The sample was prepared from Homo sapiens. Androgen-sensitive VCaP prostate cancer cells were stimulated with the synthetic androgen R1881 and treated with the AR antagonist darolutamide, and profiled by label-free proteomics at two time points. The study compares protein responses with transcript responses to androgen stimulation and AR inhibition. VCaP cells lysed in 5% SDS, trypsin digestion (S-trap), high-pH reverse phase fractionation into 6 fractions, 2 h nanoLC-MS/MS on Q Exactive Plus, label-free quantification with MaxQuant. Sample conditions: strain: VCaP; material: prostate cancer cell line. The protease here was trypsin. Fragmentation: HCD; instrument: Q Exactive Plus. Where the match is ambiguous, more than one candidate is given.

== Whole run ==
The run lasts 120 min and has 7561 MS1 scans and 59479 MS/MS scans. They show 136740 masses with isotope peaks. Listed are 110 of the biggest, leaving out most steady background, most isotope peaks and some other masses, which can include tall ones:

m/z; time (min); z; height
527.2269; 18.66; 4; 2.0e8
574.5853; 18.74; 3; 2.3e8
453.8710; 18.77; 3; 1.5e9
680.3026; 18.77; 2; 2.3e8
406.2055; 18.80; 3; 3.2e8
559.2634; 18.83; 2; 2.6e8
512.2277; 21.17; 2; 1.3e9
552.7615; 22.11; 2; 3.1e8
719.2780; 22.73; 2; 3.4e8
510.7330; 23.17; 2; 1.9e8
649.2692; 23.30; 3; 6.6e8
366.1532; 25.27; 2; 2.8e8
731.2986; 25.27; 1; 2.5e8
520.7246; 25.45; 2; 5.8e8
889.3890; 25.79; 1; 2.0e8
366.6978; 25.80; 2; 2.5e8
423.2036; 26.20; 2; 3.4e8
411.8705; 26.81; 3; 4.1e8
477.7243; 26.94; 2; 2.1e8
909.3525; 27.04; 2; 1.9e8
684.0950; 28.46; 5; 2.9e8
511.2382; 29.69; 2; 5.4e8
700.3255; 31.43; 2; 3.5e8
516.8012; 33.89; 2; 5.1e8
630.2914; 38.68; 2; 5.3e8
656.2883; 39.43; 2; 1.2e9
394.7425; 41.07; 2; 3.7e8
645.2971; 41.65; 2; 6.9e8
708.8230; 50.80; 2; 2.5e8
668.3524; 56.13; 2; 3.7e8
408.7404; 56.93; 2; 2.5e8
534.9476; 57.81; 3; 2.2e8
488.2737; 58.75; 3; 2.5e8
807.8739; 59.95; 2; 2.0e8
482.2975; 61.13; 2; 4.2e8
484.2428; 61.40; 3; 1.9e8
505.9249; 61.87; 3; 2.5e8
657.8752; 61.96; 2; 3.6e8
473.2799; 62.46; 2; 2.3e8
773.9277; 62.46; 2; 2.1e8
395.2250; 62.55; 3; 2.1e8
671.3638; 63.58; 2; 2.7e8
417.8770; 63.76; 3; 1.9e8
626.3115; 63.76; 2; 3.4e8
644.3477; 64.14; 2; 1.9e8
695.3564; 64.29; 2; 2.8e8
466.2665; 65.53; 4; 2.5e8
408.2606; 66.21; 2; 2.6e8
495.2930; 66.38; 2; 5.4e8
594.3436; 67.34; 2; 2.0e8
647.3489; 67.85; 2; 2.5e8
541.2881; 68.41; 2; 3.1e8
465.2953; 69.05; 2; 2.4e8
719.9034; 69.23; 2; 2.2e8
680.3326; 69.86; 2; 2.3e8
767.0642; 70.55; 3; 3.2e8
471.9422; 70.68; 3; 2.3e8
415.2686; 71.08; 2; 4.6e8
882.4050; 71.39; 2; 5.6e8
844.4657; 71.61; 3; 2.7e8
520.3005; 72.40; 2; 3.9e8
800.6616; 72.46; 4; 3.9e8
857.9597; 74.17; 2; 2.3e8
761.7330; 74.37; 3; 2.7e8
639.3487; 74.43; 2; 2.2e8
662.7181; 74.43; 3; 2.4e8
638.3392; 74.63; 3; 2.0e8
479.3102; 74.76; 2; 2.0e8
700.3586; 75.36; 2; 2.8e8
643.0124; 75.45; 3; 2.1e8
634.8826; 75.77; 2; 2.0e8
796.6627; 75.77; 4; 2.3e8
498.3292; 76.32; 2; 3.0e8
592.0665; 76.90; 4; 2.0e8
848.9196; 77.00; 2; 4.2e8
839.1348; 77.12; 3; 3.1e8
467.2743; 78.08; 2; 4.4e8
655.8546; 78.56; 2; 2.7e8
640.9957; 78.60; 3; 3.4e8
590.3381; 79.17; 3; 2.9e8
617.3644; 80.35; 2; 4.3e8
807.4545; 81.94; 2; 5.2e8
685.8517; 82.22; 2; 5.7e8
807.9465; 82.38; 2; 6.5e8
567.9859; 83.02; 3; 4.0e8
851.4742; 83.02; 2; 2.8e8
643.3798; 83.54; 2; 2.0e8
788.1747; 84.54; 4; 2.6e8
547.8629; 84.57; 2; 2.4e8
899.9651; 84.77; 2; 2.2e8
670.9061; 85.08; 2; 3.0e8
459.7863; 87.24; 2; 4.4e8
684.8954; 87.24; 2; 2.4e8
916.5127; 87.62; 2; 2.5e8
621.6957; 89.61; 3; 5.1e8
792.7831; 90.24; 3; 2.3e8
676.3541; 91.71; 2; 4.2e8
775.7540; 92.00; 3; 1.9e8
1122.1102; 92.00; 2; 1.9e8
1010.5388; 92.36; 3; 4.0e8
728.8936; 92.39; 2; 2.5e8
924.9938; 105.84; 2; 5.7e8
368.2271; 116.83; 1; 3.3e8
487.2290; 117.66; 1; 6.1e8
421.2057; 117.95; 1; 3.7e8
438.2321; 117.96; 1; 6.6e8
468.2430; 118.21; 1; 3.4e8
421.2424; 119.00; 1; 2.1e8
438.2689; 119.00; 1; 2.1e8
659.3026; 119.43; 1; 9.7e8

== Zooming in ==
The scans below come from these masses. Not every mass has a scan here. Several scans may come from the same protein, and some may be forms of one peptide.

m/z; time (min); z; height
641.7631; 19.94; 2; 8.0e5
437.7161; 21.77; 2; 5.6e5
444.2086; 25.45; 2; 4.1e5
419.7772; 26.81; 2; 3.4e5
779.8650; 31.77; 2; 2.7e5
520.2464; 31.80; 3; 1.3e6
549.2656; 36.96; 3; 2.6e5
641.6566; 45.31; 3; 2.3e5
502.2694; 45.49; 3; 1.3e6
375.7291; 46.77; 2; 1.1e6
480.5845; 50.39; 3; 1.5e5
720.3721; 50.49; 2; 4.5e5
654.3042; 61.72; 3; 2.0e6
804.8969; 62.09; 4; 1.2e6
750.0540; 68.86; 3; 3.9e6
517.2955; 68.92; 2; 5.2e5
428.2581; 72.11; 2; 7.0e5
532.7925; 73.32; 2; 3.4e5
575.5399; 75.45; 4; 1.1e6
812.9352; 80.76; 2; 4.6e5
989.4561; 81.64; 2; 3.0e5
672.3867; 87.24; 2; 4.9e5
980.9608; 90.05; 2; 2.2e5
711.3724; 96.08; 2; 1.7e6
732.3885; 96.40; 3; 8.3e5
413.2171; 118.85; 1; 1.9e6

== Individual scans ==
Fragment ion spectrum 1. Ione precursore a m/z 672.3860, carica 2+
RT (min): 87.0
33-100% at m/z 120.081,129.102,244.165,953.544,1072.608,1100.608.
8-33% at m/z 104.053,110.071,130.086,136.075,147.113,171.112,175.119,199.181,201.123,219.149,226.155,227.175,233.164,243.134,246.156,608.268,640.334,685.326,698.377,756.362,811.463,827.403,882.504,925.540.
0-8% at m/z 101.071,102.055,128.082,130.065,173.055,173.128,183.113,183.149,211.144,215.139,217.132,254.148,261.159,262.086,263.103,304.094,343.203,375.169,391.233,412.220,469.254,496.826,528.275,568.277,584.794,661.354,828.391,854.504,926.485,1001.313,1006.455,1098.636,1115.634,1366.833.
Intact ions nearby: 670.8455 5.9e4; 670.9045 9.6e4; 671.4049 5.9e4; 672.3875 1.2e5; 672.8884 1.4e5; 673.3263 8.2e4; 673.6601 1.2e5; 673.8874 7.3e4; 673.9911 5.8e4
First choice: [Formyl]-TRIEGLLAAFPK, weak; T[Formyl]RIEGLLAAFPK, very weak
The fragments leave the site open.
Annotated peaks (first sequence): [(147.11, "y1+"), (244.17, "y2+"), (391.23, "y3+"), (528.28, "b4+"), (698.38, "b6+"), (811.46, "b7+"), (882.50, "b8+"), (953.54, "b9+"), (1100.61, "b10+"), (129.10, "y1-H2O+"), (130.09, "y1-NH3+"), (226.16, "y2-H2O+"), (568.28, "b5-NH3+"), (102.06, "a1+"), (854.50, "a8+"), (925.54, "a9+"), (1072.61, "a10+"), (171.11, "internal GL"), (199.18, "internal LL-CO"), (215.14, "internal IE-CO"), (227.18, "internal LL"), (243.13, "internal IE"), (120.08, "Imm-F")]

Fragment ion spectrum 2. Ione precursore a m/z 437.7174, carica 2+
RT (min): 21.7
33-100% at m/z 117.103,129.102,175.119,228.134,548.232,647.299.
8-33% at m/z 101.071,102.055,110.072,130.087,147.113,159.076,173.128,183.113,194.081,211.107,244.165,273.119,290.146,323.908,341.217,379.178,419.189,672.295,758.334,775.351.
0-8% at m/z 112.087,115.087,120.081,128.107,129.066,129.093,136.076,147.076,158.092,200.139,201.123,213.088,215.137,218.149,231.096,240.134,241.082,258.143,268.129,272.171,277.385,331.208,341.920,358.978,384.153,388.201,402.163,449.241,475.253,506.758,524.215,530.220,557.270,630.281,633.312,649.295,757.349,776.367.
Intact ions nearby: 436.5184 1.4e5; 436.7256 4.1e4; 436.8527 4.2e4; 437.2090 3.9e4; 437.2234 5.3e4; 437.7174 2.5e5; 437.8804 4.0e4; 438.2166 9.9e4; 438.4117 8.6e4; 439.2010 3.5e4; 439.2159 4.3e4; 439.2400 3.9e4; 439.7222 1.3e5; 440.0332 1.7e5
First choice: VQVEEDR, very strong
Annotated peaks: [(175.12, "y1+"), (290.15, "y2+"), (419.19, "y3+"), (548.23, "y4+"), (647.30, "y5+"), (775.35, "y6+"), (228.13, "b2+"), (158.09, "y1-NH3+"), (273.12, "y2-NH3+"), (402.16, "y3-NH3+"), (530.22, "y4-H2O+"), (757.35, "y6-H2O+"), (758.33, "y6-NH3+"), (379.18, "y6-H2O++"), (211.11, "b2-NH3+"), (200.14, "a2+"), (101.07, "Imm-Q"), (102.06, "Imm-E"), (112.09, "Imm-R-NH3")]

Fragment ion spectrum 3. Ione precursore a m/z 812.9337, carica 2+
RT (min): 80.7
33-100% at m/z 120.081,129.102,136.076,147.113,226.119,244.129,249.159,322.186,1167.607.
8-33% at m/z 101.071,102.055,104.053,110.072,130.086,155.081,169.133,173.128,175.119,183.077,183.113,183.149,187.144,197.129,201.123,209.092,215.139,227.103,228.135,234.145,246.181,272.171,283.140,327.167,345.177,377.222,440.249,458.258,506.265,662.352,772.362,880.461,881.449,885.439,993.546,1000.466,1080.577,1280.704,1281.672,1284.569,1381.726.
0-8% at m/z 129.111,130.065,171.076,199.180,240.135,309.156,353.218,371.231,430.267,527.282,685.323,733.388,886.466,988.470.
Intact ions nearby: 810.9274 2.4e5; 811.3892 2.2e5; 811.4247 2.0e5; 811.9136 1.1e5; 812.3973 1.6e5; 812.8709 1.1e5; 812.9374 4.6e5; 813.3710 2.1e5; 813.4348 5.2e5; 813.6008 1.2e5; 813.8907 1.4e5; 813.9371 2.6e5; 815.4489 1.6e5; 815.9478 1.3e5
First choice: DKTLSSIFNIEMVK, very strong
Annotated peaks: [(147.11, "y1+"), (246.18, "y2+"), (377.22, "y3+"), (506.27, "y4+"), (733.39, "y6+"), (880.46, "y7+"), (993.55, "y8+"), (1080.58, "y9+"), (1167.61, "y10+"), (244.13, "b2+"), (345.18, "b3+"), (458.26, "b4+"), (129.10, "y1-H2O+"), (130.09, "y1-NH3+"), (226.12, "b2-H2O+"), (227.10, "b2-NH3+"), (327.17, "b3-H2O+"), (440.25, "b4-H2O+"), (527.28, "b5-H2O+"), (430.27, "a4+"), (173.13, "internal LS-CO"), (183.11, "internal LS-H2O"), (187.14, "internal TL-CO"), (197.13, "internal TL-H2O"), (201.12, "internal LS"), (215.14, "internal TL"), (228.14, "internal NI"), (102.06, "Imm-E"), (104.05, "Imm-M"), (120.08, "Imm-F")]

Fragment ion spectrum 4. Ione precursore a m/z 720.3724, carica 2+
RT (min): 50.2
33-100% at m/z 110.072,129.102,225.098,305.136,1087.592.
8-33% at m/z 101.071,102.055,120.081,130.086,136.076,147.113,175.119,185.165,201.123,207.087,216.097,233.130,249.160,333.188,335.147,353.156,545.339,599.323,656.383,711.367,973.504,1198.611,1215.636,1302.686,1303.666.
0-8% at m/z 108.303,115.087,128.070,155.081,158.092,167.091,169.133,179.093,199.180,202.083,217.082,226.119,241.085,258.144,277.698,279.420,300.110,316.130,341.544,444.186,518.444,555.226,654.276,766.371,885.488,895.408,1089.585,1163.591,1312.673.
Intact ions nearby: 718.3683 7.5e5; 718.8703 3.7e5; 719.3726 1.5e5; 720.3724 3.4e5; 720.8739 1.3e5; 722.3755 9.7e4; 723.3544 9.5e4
First choice: HSQPW[Dioxidation]QVLVASR, strong
Annotated peaks: [(175.12, "y1+"), (333.19, "y3+"), (545.34, "y5+"), (1087.59, "y9+"), (1215.64, "y10+"), (1302.69, "y11+"), (225.10, "b2+"), (353.16, "b3+"), (895.41, "b7+"), (158.09, "y1-NH3+"), (973.50, "y8-NH3+"), (1198.61, "y10-NH3+"), (599.32, "y10-H2O++"), (207.09, "b2-H2O+"), (335.15, "b3-H2O+"), (711.37, "prec-H2O++"), (216.10, "internal SQ"), (226.12, "internal QP"), (258.14, "internal VAS"), (316.13, "internal PW[Dioxidation]"), (444.19, "internal QPW[Dioxidation]"), (101.07, "Imm-Q"), (110.07, "Imm-H")]

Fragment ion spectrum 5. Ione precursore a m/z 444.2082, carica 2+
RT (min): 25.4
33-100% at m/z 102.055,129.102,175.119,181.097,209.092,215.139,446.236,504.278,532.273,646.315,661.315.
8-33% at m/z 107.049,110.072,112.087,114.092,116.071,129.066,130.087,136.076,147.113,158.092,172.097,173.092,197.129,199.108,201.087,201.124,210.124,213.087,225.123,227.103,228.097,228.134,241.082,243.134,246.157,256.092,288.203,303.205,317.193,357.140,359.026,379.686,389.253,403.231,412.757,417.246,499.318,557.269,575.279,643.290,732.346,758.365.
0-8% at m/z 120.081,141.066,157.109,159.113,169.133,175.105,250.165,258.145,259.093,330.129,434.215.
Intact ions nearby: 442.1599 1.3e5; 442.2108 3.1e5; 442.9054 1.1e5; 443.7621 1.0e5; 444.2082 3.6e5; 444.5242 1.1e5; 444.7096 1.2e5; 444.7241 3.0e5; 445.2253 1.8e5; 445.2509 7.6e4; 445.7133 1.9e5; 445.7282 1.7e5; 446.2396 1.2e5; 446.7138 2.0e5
First choice: EPEEVER, strong; PEEEDLR, very weak
The evidence is split between these peptides.
Annotated peaks (first sequence): [(175.12, "y1+"), (403.23, "y3+"), (532.27, "y4+"), (661.32, "y5+"), (758.37, "y6+"), (379.69, "y6++"), (227.10, "b2+"), (157.11, "y1-H2O+"), (158.09, "y1-NH3+"), (209.09, "b2-H2O+"), (102.06, "a1+"), (199.11, "a2+"), (112.09, "Imm-R-NH3")]

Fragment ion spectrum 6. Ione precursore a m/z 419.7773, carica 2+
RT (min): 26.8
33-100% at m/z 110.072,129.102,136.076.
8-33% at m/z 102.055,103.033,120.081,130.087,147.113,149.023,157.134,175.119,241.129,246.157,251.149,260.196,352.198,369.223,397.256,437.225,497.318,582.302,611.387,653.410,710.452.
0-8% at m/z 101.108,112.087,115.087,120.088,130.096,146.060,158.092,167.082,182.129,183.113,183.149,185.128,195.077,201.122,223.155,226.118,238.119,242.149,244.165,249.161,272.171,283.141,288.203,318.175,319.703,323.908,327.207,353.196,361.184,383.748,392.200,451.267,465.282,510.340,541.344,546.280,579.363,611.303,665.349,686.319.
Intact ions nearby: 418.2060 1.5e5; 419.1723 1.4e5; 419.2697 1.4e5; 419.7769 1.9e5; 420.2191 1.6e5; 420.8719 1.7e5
First choice: KVTLHIK, very strong
Annotated peaks: [(147.11, "y1+"), (260.20, "y2+"), (397.26, "y3+"), (510.34, "y4+"), (611.39, "y5+"), (710.45, "y6+"), (579.36, "b5+"), (129.10, "y1-H2O+"), (130.09, "y1-NH3+"), (101.11, "a1+"), (352.20, "internal TLH"), (451.27, "internal VTLH"), (465.28, "internal TLHI"), (110.07, "Imm-H")]
Probably mixed in: AIGVKPPR, 2+, precursor 419.27. Ions: y1+ 175.12, b2+ 185.13, b3+ 242.15, y2+ 272.17, y3+ 369.22, y4+ 497.32, y6+ 653.41

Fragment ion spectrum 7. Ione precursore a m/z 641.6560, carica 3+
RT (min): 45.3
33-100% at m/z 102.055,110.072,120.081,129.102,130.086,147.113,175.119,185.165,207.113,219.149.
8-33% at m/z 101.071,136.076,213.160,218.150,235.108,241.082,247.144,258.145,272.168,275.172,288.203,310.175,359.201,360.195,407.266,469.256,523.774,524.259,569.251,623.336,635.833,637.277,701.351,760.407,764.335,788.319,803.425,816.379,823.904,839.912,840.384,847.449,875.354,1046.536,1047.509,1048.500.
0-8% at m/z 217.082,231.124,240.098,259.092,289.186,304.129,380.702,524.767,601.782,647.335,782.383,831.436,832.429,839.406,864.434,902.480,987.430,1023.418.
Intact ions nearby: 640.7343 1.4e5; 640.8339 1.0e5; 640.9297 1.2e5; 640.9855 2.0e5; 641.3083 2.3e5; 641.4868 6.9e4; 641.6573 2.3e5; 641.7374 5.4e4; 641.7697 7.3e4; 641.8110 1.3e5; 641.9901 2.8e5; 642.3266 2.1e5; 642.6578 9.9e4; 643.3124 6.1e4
First choice: LVM[Oxidation]M[Oxidation]EQIAQSLKDEQK, very strong
Annotated peaks: [(147.11, "y1+"), (275.17, "y2+"), (647.34, "y5+"), (760.41, "y6+"), (847.45, "y7+"), (1046.54, "y9+"), (523.77, "y9++"), (782.38, "y13++"), (213.16, "b2+"), (360.20, "b3+"), (764.34, "b6+"), (129.10, "y1-H2O+"), (130.09, "y1-NH3+"), (258.15, "y2-NH3+"), (635.83, "y11-NH3++"), (816.38, "b14-NH3++"), (185.17, "a2+"), (101.07, "Imm-Q"), (102.06, "Imm-E")]

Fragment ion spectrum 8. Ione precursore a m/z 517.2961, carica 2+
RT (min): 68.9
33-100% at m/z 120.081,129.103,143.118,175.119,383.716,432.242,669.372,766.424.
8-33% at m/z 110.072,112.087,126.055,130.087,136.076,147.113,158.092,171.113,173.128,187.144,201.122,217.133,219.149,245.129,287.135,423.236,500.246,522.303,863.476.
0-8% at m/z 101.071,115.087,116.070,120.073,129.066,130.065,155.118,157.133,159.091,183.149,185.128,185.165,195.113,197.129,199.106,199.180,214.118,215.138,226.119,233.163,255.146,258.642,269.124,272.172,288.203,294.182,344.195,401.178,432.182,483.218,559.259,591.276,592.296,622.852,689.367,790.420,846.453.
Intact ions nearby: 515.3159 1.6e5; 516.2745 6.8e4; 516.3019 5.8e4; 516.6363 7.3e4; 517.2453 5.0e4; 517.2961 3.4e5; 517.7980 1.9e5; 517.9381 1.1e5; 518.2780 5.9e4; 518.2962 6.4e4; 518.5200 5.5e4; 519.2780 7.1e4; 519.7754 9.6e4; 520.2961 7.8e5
First choice: AVPPFVFTR, very strong
Annotated peaks: [(175.12, "y1+"), (423.24, "y3+"), (522.30, "y4+"), (669.37, "y5+"), (766.42, "y6+"), (383.72, "y6++"), (863.48, "y7+"), (432.24, "y7++"), (171.11, "b2+"), (158.09, "y1-NH3+"), (846.45, "y7-NH3+"), (143.12, "a2+"), (195.11, "internal PP"), (197.13, "internal VP"), (217.13, "internal PF-CO"), (245.13, "internal PF"), (294.18, "internal VPP"), (344.20, "internal PFV"), (689.37, "internal PPFVFT"), (112.09, "Imm-R-NH3"), (120.08, "Imm-F")]

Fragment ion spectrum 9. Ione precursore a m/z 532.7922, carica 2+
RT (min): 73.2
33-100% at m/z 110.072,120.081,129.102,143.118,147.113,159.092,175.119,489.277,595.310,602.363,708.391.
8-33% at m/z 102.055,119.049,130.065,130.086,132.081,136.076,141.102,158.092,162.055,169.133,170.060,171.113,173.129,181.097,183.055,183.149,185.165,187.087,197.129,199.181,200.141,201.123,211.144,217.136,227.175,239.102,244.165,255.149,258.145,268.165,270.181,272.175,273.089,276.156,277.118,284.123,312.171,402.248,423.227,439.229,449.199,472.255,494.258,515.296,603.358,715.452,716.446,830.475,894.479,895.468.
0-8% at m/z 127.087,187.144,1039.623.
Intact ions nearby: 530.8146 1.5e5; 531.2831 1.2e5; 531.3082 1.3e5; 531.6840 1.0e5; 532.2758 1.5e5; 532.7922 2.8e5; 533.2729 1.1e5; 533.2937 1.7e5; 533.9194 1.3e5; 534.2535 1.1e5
First choice: AVWLTAFEK, very strong
Annotated peaks: [(147.11, "y1+"), (276.16, "y2+"), (423.23, "y3+"), (494.26, "y4+"), (595.31, "y5+"), (708.39, "y6+"), (894.48, "y7+"), (171.11, "b2+"), (129.10, "y1-H2O+"), (130.09, "y1-NH3+"), (258.15, "y2-H2O+"), (439.23, "y7-NH3++"), (143.12, "a2+"), (277.12, "internal FE"), (472.26, "internal WLTA"), (102.06, "Imm-E"), (120.08, "Imm-F"), (159.09, "Imm-W")]

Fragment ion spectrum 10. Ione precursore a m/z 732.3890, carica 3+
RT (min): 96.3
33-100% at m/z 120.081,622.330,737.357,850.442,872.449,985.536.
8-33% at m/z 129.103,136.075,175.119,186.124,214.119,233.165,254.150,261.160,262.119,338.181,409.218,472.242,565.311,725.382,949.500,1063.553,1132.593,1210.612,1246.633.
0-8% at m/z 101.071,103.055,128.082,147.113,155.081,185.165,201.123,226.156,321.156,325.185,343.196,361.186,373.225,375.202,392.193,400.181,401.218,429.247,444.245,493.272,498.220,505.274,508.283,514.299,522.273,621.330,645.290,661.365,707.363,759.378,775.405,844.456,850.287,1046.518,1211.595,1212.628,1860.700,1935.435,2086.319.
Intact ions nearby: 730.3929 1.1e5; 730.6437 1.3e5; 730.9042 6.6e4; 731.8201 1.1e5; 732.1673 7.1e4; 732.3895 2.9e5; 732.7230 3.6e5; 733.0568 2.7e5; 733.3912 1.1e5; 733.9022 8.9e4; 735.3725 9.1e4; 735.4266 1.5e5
First choice: KVDEPGVFIFNVLDGGVAYR, very strong
Annotated peaks: [(175.12, "y1+"), (338.18, "y2+"), (409.22, "y3+"), (508.28, "y4+"), (565.31, "y5+"), (622.33, "y6+"), (737.36, "y7+"), (850.44, "y8+"), (949.50, "y9+"), (1063.55, "y10+"), (1210.61, "y11+"), (343.20, "b3+"), (472.24, "b4+"), (725.38, "b7+"), (872.45, "b8+"), (985.54, "b9+"), (493.27, "b9++"), (1132.59, "b10+"), (1246.63, "b11+"), (321.16, "y2-NH3+"), (392.19, "y3-NH3+"), (1046.52, "y10-NH3+"), (325.19, "b3-H2O+"), (707.36, "b7-H2O+"), (444.25, "a4+"), (844.46, "a8+"), (155.08, "internal PG"), (186.12, "internal NV-CO"), (214.12, "internal NV"), (233.17, "internal FI-CO"), (254.15, "internal PGV"), (261.16, "internal FI"), (262.12, "internal FN"), (361.19, "internal FNV"), (375.20, "internal IFN"), (401.22, "internal PGVF"), (514.30, "internal PGVFI"), (522.27, "internal FIFN"), (120.08, "Imm-F"), (136.08, "Imm-Y")]

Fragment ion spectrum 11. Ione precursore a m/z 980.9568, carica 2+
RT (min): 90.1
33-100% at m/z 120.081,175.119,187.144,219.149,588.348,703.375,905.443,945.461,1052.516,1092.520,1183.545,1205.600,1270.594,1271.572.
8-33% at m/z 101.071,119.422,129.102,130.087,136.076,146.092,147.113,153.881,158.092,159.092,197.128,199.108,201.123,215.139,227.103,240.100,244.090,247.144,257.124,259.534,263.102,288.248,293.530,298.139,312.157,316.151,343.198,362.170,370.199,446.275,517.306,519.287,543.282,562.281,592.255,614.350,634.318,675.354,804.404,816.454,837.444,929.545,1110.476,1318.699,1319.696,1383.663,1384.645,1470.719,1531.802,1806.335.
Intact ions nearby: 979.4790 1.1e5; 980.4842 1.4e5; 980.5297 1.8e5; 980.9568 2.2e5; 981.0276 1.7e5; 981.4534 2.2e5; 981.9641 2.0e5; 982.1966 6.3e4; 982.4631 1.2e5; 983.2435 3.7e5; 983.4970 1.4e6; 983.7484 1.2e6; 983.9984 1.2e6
First choice: VFDESLSMFTELQQMR, very strong
Annotated peaks: [(175.12, "y1+"), (562.28, "y4+"), (675.35, "y5+"), (804.40, "y6+"), (905.44, "y7+"), (1052.52, "y8+"), (1183.55, "y9+"), (1270.59, "y10+"), (1383.66, "y11+"), (1470.72, "y12+"), (247.14, "b2+"), (362.17, "b3+"), (158.09, "y1-NH3+"), (219.15, "a2+"), (101.07, "Imm-Q"), (120.08, "Imm-F")]

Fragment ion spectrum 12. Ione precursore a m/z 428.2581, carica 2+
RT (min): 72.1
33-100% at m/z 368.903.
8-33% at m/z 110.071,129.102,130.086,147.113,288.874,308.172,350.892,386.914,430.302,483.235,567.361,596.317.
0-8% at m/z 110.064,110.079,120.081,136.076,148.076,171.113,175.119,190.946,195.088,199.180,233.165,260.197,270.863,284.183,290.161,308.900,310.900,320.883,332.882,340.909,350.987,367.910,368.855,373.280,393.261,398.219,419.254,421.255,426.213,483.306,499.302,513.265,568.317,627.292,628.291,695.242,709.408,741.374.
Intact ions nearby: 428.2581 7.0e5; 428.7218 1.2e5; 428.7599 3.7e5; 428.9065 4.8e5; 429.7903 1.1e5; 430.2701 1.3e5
First choice: [Formyl]-FIHGLIK, strong
Annotated peaks: [(147.11, "y1+"), (260.20, "y2+"), (373.28, "y3+"), (430.30, "y4+"), (567.36, "y5+"), (284.18, "y5++"), (426.21, "b3+"), (483.24, "b4+"), (596.32, "b5+"), (709.41, "b6+"), (129.10, "y1-H2O+"), (130.09, "y1-NH3+"), (148.08, "a1+"), (398.22, "a3+"), (419.25, "prec-H2O++"), (308.17, "internal IHG"), (421.26, "internal IHGL"), (110.07, "Imm-H"), (120.08, "Imm-F")]

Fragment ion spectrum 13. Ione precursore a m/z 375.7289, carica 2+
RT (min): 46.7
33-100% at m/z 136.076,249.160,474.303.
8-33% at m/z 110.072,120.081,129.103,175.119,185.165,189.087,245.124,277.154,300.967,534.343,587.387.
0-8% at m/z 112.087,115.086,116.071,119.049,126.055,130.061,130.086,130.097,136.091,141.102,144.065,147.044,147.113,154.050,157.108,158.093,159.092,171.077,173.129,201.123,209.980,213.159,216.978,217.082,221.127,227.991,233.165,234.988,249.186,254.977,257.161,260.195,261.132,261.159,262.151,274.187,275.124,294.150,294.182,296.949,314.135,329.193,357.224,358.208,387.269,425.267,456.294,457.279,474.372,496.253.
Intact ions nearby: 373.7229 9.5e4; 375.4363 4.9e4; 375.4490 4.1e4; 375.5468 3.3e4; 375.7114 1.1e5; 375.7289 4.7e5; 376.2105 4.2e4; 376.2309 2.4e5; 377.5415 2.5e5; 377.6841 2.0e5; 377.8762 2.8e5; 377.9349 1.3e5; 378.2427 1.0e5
First choice: no confident match

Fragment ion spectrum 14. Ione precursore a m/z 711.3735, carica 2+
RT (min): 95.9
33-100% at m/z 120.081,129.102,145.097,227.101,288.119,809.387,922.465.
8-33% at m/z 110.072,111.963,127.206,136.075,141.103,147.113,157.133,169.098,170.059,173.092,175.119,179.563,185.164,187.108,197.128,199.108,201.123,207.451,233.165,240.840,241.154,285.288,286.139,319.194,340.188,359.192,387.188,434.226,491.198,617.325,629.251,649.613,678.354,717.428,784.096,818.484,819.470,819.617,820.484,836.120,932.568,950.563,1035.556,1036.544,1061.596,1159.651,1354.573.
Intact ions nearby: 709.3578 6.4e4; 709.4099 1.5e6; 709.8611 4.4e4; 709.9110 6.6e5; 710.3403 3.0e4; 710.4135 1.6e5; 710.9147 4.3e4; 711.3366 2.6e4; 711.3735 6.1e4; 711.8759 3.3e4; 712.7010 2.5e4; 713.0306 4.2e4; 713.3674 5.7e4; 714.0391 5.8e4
First choice: TADVIIMMLDATK, very strong
Annotated peaks: [(147.11, "y1+"), (319.19, "y3+"), (434.23, "y4+"), (678.35, "y6+"), (809.39, "y7+"), (922.47, "y8+"), (1035.56, "y9+"), (173.09, "b2+"), (288.12, "b3+"), (387.19, "b4+"), (129.10, "y1-H2O+"), (145.10, "a2+"), (359.19, "a4+"), (286.14, "internal ADV"), (491.20, "internal MMLD")]

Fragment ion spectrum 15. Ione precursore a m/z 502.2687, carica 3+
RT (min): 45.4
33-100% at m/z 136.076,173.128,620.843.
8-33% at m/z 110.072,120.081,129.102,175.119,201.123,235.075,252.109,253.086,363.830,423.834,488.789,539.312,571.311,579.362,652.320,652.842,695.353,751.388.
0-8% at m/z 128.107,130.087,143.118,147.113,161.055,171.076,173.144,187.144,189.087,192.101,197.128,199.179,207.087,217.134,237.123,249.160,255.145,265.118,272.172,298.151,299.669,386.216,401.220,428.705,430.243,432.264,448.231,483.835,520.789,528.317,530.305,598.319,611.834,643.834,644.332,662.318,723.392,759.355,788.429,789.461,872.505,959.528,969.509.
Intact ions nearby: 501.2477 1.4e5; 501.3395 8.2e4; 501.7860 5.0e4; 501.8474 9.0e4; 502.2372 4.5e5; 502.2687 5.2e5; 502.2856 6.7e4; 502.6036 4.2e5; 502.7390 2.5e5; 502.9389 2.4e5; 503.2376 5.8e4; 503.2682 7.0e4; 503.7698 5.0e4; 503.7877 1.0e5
First choice: SLYTSM[Oxidation]ARPPLPR, very strong
Annotated peaks: [(175.12, "y1+"), (272.17, "y2+"), (579.36, "y5+"), (520.79, "y9++"), (571.31, "y10++"), (652.84, "y11++"), (201.12, "b2+"), (255.15, "y2-NH3+"), (488.79, "y9-CH4SO++"), (539.31, "y10-CH4SO++"), (620.84, "y11-CH4SO++"), (643.83, "y11-H2O++"), (644.33, "y11-NH3++"), (173.13, "a2+"), (136.08, "Imm-Y")]

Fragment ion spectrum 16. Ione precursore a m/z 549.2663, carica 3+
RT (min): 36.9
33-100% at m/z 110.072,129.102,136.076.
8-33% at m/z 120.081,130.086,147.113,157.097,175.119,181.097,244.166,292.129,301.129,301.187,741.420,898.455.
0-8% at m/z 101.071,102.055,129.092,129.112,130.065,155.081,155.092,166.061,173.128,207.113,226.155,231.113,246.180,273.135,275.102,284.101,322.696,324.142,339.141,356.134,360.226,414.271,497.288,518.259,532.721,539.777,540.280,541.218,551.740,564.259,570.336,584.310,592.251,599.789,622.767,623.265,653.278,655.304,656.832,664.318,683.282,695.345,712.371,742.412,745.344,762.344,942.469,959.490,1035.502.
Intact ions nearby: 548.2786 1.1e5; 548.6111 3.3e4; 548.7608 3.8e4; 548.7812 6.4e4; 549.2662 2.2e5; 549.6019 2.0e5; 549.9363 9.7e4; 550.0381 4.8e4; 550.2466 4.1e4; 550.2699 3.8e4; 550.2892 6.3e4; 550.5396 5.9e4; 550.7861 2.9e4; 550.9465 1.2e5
First choice: GVYQYHWQSHNVK, very strong
Annotated peaks: [(147.11, "y1+"), (246.18, "y2+"), (360.23, "y3+"), (497.29, "y4+"), (584.31, "y5+"), (712.37, "y6+"), (898.46, "y7+"), (1035.50, "y8+"), (518.26, "y8++"), (599.79, "y9++"), (745.34, "y11++"), (157.10, "b2+"), (130.09, "y1-NH3+"), (695.35, "y6-NH3+"), (655.30, "y10-NH3++"), (129.10, "a2+"), (273.14, "internal YH-CO"), (292.13, "internal YQ"), (301.13, "internal YH"), (324.14, "internal HW"), (339.14, "internal SHN"), (592.25, "internal YQYH"), (101.07, "Imm-Q"), (110.07, "Imm-H"), (136.08, "Imm-Y")]

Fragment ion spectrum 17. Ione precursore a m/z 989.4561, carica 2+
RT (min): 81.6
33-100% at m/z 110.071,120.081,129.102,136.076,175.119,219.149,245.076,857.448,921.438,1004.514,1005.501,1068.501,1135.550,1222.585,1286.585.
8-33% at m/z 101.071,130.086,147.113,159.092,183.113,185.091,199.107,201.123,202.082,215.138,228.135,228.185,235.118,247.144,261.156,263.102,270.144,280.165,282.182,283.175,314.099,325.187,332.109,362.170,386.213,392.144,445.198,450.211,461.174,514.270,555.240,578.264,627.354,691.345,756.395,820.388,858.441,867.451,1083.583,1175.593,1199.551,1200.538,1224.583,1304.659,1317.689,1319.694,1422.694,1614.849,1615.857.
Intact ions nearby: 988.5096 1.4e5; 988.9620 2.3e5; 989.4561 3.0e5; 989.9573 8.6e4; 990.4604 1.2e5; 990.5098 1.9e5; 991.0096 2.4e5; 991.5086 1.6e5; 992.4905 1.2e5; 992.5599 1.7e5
First choice: VFDESLSMFTELQQM[Oxidation]R as its M+1 isotope, very strong
Annotated peaks: [(175.12, "y1+"), (450.21, "y3+"), (578.26, "y4+"), (691.35, "y5+"), (820.39, "y6+"), (921.44, "y7+"), (1068.50, "y8+"), (1199.55, "y9+"), (247.14, "b2+"), (362.17, "b3+"), (1286.59, "b11+"), (386.21, "y3-CH4SO+"), (514.27, "y4-CH4SO+"), (627.35, "y5-CH4SO+"), (756.40, "y6-CH4SO+"), (857.45, "y7-CH4SO+"), (1004.51, "y8-CH4SO+"), (1135.55, "y9-CH4SO+"), (1222.59, "y10-CH4SO+"), (1422.69, "y12-CH4SO+"), (219.15, "a2+"), (314.10, "internal DES-H2O"), (332.11, "internal DES"), (392.14, "internal FDE"), (101.07, "Imm-Q"), (120.08, "Imm-F")]

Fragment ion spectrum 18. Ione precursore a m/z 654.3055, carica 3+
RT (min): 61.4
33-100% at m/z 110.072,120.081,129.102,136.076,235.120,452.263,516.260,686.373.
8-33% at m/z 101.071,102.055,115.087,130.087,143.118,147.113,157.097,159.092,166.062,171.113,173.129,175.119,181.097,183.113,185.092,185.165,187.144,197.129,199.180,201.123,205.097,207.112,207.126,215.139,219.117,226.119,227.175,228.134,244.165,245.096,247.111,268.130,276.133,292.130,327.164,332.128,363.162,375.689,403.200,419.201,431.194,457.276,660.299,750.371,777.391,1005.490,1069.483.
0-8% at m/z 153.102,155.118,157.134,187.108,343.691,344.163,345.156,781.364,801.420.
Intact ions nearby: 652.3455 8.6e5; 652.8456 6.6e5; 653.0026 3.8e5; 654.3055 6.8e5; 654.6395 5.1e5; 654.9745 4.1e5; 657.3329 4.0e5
First choice: SPM[Oxidation]VSFGAVGFDPHPPM[Oxidation]R, very strong
Annotated peaks: [(175.12, "y1+"), (419.20, "y3+"), (516.26, "y4+"), (327.16, "y5++"), (750.37, "y6+"), (375.69, "y6++"), (1069.48, "y9+"), (185.09, "b2+"), (332.13, "b3+"), (431.19, "b4+"), (452.26, "y4-CH4SO+"), (686.37, "y6-CH4SO+"), (343.69, "y6-CH4SO++"), (1005.49, "y9-CH4SO+"), (268.13, "b3-CH4SO+"), (157.10, "a2+"), (403.20, "a4+"), (228.13, "internal GAV"), (276.13, "internal FGA"), (292.13, "internal SFG"), (344.16, "internal PM[Oxidation]V"), (110.07, "Imm-H"), (120.08, "Imm-F")]

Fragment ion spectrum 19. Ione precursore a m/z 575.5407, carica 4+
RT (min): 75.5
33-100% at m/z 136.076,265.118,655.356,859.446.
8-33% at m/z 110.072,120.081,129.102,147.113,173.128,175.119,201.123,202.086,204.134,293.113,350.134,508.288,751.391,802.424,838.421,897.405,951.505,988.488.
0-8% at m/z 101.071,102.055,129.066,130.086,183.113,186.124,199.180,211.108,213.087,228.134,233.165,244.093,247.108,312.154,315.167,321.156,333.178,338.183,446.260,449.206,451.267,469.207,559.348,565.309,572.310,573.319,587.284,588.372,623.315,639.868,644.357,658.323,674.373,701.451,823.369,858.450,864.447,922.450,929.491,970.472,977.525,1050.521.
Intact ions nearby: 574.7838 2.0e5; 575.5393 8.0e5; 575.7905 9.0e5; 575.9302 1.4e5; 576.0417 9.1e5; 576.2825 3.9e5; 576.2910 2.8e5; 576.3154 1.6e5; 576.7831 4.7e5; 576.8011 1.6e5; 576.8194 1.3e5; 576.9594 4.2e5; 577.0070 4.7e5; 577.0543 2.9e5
First choice: LNEQYEHASIHLW[Trp->Kynurenin]DLLEGK, moderate
Annotated peaks: [(147.11, "y1+"), (204.13, "y2+"), (333.18, "y3+"), (446.26, "y4+"), (559.35, "y5+"), (674.37, "y6+"), (864.45, "y7+"), (977.53, "y8+"), (228.13, "b2+"), (129.10, "y1-H2O+"), (130.09, "y1-NH3+"), (186.12, "y2-H2O+"), (315.17, "y3-H2O+"), (211.11, "b2-NH3+"), (338.18, "internal SIH"), (451.27, "internal SIHL"), (101.07, "Imm-Q"), (102.06, "Imm-E"), (110.07, "Imm-H"), (136.08, "Imm-Y")]

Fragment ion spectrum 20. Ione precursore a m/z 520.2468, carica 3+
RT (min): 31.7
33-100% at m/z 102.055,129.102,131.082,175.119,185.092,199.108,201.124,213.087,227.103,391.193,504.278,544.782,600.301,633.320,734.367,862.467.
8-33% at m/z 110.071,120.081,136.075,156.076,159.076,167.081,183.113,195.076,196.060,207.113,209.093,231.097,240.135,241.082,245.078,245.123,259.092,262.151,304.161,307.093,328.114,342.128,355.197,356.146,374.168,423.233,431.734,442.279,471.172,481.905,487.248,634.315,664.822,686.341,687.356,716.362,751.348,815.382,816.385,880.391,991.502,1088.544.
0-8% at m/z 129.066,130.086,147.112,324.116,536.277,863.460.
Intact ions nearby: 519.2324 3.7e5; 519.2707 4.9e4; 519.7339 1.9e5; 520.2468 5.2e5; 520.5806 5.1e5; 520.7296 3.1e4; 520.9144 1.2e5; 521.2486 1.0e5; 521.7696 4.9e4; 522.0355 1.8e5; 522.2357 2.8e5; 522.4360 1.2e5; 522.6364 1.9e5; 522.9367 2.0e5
First choice: DPEEPEKTELSER, very strong
Annotated peaks: [(175.12, "y1+"), (304.16, "y2+"), (391.19, "y3+"), (504.28, "y4+"), (633.32, "y5+"), (734.37, "y6+"), (862.47, "y7+"), (431.73, "y7++"), (991.50, "y8+"), (544.78, "y9++"), (481.91, "y12+++"), (213.09, "b2+"), (342.13, "b3+"), (471.17, "b4+"), (374.17, "y3-NH3+"), (487.25, "y4-NH3+"), (716.36, "y6-H2O+"), (600.30, "y10-H2O++"), (664.82, "y11-H2O++"), (195.08, "b2-H2O+"), (324.12, "b3-H2O+"), (185.09, "a2+"), (183.11, "internal LS-H2O"), (199.11, "internal PE-CO"), (201.12, "internal LS"), (209.09, "internal PE-H2O"), (227.10, "internal PE"), (231.10, "internal TE"), (241.08, "internal EE-H2O"), (259.09, "internal EE"), (355.20, "internal PEK"), (356.15, "internal PEE"), (102.06, "Imm-E")]

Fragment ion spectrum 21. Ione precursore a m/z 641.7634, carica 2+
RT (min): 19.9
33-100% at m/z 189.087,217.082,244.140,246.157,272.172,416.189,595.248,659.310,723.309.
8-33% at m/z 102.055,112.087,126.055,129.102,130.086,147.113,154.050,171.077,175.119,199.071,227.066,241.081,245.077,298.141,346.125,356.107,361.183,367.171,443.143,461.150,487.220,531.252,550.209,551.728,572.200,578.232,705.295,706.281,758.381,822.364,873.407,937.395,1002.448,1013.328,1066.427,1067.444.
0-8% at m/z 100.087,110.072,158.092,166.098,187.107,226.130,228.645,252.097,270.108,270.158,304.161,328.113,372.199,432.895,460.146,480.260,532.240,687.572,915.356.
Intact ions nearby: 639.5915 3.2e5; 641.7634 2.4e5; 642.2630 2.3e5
First choice: SEEDVQSM[Oxidation]DAR, very strong
Annotated peaks: [(175.12, "y1+"), (246.16, "y2+"), (361.18, "y3+"), (595.25, "y5+"), (723.31, "y6+"), (822.36, "y7+"), (937.40, "y8+"), (1066.43, "y9+"), (217.08, "b2+"), (346.13, "b3+"), (461.15, "b4+"), (158.09, "y1-NH3+"), (531.25, "y5-CH4SO+"), (578.23, "y5-NH3+"), (659.31, "y6-CH4SO+"), (705.30, "y6-H2O+"), (706.28, "y6-NH3+"), (758.38, "y7-CH4SO+"), (873.41, "y8-CH4SO+"), (1002.45, "y9-CH4SO+"), (199.07, "b2-H2O+"), (328.11, "b3-H2O+"), (443.14, "b4-H2O+"), (189.09, "a2+"), (227.07, "internal ED-H2O"), (245.08, "internal ED"), (102.06, "Imm-E"), (112.09, "Imm-R-NH3")]

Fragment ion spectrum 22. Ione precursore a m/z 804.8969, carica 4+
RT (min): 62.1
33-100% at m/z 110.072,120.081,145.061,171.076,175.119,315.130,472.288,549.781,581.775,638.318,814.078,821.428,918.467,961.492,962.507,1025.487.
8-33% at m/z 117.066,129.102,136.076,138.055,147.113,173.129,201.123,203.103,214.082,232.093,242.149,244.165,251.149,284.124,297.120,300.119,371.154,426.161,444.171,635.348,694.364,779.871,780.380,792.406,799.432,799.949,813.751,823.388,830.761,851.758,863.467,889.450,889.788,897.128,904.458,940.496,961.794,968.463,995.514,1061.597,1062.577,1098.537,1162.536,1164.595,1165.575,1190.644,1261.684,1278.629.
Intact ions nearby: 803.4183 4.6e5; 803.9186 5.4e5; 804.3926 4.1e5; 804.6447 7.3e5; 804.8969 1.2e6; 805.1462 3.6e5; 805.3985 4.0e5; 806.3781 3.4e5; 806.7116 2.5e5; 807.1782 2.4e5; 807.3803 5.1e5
First choice: SGSTESLNPRPQTTISPADLHGM[Oxidation]WYPTVR as its M+2 isotope, strong
Annotated peaks: [(175.12, "y1+"), (472.29, "y4+"), (635.35, "y5+"), (821.43, "y6+"), (968.46, "y7+"), (1025.49, "y8+"), (1162.54, "y9+"), (581.78, "y9++"), (638.32, "y10++"), (779.87, "y13++"), (823.39, "y14++"), (813.75, "y21+++"), (851.76, "y22+++"), (889.45, "y23+++"), (918.47, "y24+++"), (961.49, "y25+++"), (145.06, "b2+"), (232.09, "b3+"), (214.08, "b3-H2O+"), (315.13, "b4-H2O+"), (444.17, "b5-H2O+"), (904.46, "b18-NH3++"), (117.07, "a2+"), (173.13, "internal SL-CO"), (201.12, "internal SL"), (203.10, "internal TT"), (251.15, "internal LH"), (284.12, "internal PAD"), (371.15, "internal SPAD"), (110.07, "Imm-H"), (136.08, "Imm-Y"), (780.38, "y13++ isotope"), (889.79, "y23+++ isotope")]

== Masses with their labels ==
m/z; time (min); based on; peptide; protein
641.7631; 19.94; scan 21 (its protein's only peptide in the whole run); SEEDVQSM[Oxidation]DAR; CHFR (rests on one peptide)
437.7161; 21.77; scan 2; VQVEEDR; GZF1
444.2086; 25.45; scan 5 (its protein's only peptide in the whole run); EPEEVER; ZNF541 (rests on one peptide)
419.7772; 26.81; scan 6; KVTLHIK; DHX30
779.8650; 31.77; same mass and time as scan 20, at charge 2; DPEEPEKTELSER; PPWD1
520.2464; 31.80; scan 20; DPEEPEKTELSER; PPWD1
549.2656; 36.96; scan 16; GVYQYHWQSHNVK; MYO1E
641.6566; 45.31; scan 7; LVM[Oxidation]M[Oxidation]EQIAQSLKDEQK; COG3
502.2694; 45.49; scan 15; SLYTSM[Oxidation]ARPPLPR; MYO1E
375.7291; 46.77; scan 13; not assigned; -
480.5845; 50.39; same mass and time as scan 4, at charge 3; HSQPW[Dioxidation]QVLVASR; KLK3
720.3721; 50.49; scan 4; HSQPW[Dioxidation]QVLVASR; KLK3
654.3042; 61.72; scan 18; SPM[Oxidation]VSFGAVGFDPHPPM[Oxidation]R; TLE3
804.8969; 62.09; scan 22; SGSTESLNPRPQTTISPADLHGM[Oxidation]WYPTVR as its M+2 isotope; COG3
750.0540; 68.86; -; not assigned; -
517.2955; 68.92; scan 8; AVPPFVFTR; TUSC2
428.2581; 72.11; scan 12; [Formyl]-FIHGLIK; DHX30
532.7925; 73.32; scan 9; AVWLTAFEK; ZFC3H1
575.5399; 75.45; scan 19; LNEQYEHASIHLW[Trp->Kynurenin]DLLEGK (uncertain); CAPRIN1, if the peptide is right
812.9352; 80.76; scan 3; DKTLSSIFNIEMVK; ATPAF1
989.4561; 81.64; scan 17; VFDESLSMFTELQQM[Oxidation]R as its M+1 isotope; PPWD1
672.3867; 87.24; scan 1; [Formyl]-TRIEGLLAAFPK (uncertain); ARCN1, if the peptide is right
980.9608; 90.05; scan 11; VFDESLSMFTELQQMR; PPWD1
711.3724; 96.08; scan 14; TADVIIMMLDATK; DRG2
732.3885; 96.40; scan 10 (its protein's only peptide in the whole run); KVDEPGVFIFNVLDGGVAYR; LNX1 (rests on one peptide)
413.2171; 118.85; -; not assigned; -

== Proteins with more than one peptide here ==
- Scans 6 and 12: 2 peptides of ATP-dependent RNA helicase DHX30 (DHX30, Q7L2E3). These scans cover residues 86-92 and 974-980 of its 1194 residues.
- Scans 7 and 22: 2 peptides of Conserved oligomeric Golgi complex subunit 3 (COG3, Q96JB2). These scans cover residues 492-507 and 531-559 of its 828 residues.
- Scans 11, 17 and 20: 2 peptides of Peptidylprolyl isomerase domain and WD repeat-containing protein 1 (PPWD1, Q96BP3). These scans cover residues 18-30 and 317-332 of its 646 residues.
- Scans 15 and 16: 2 peptides of Unconventional myosin-Ie (MYO1E, Q12965). These scans cover residues 5-17 and 987-999 of its 1108 residues.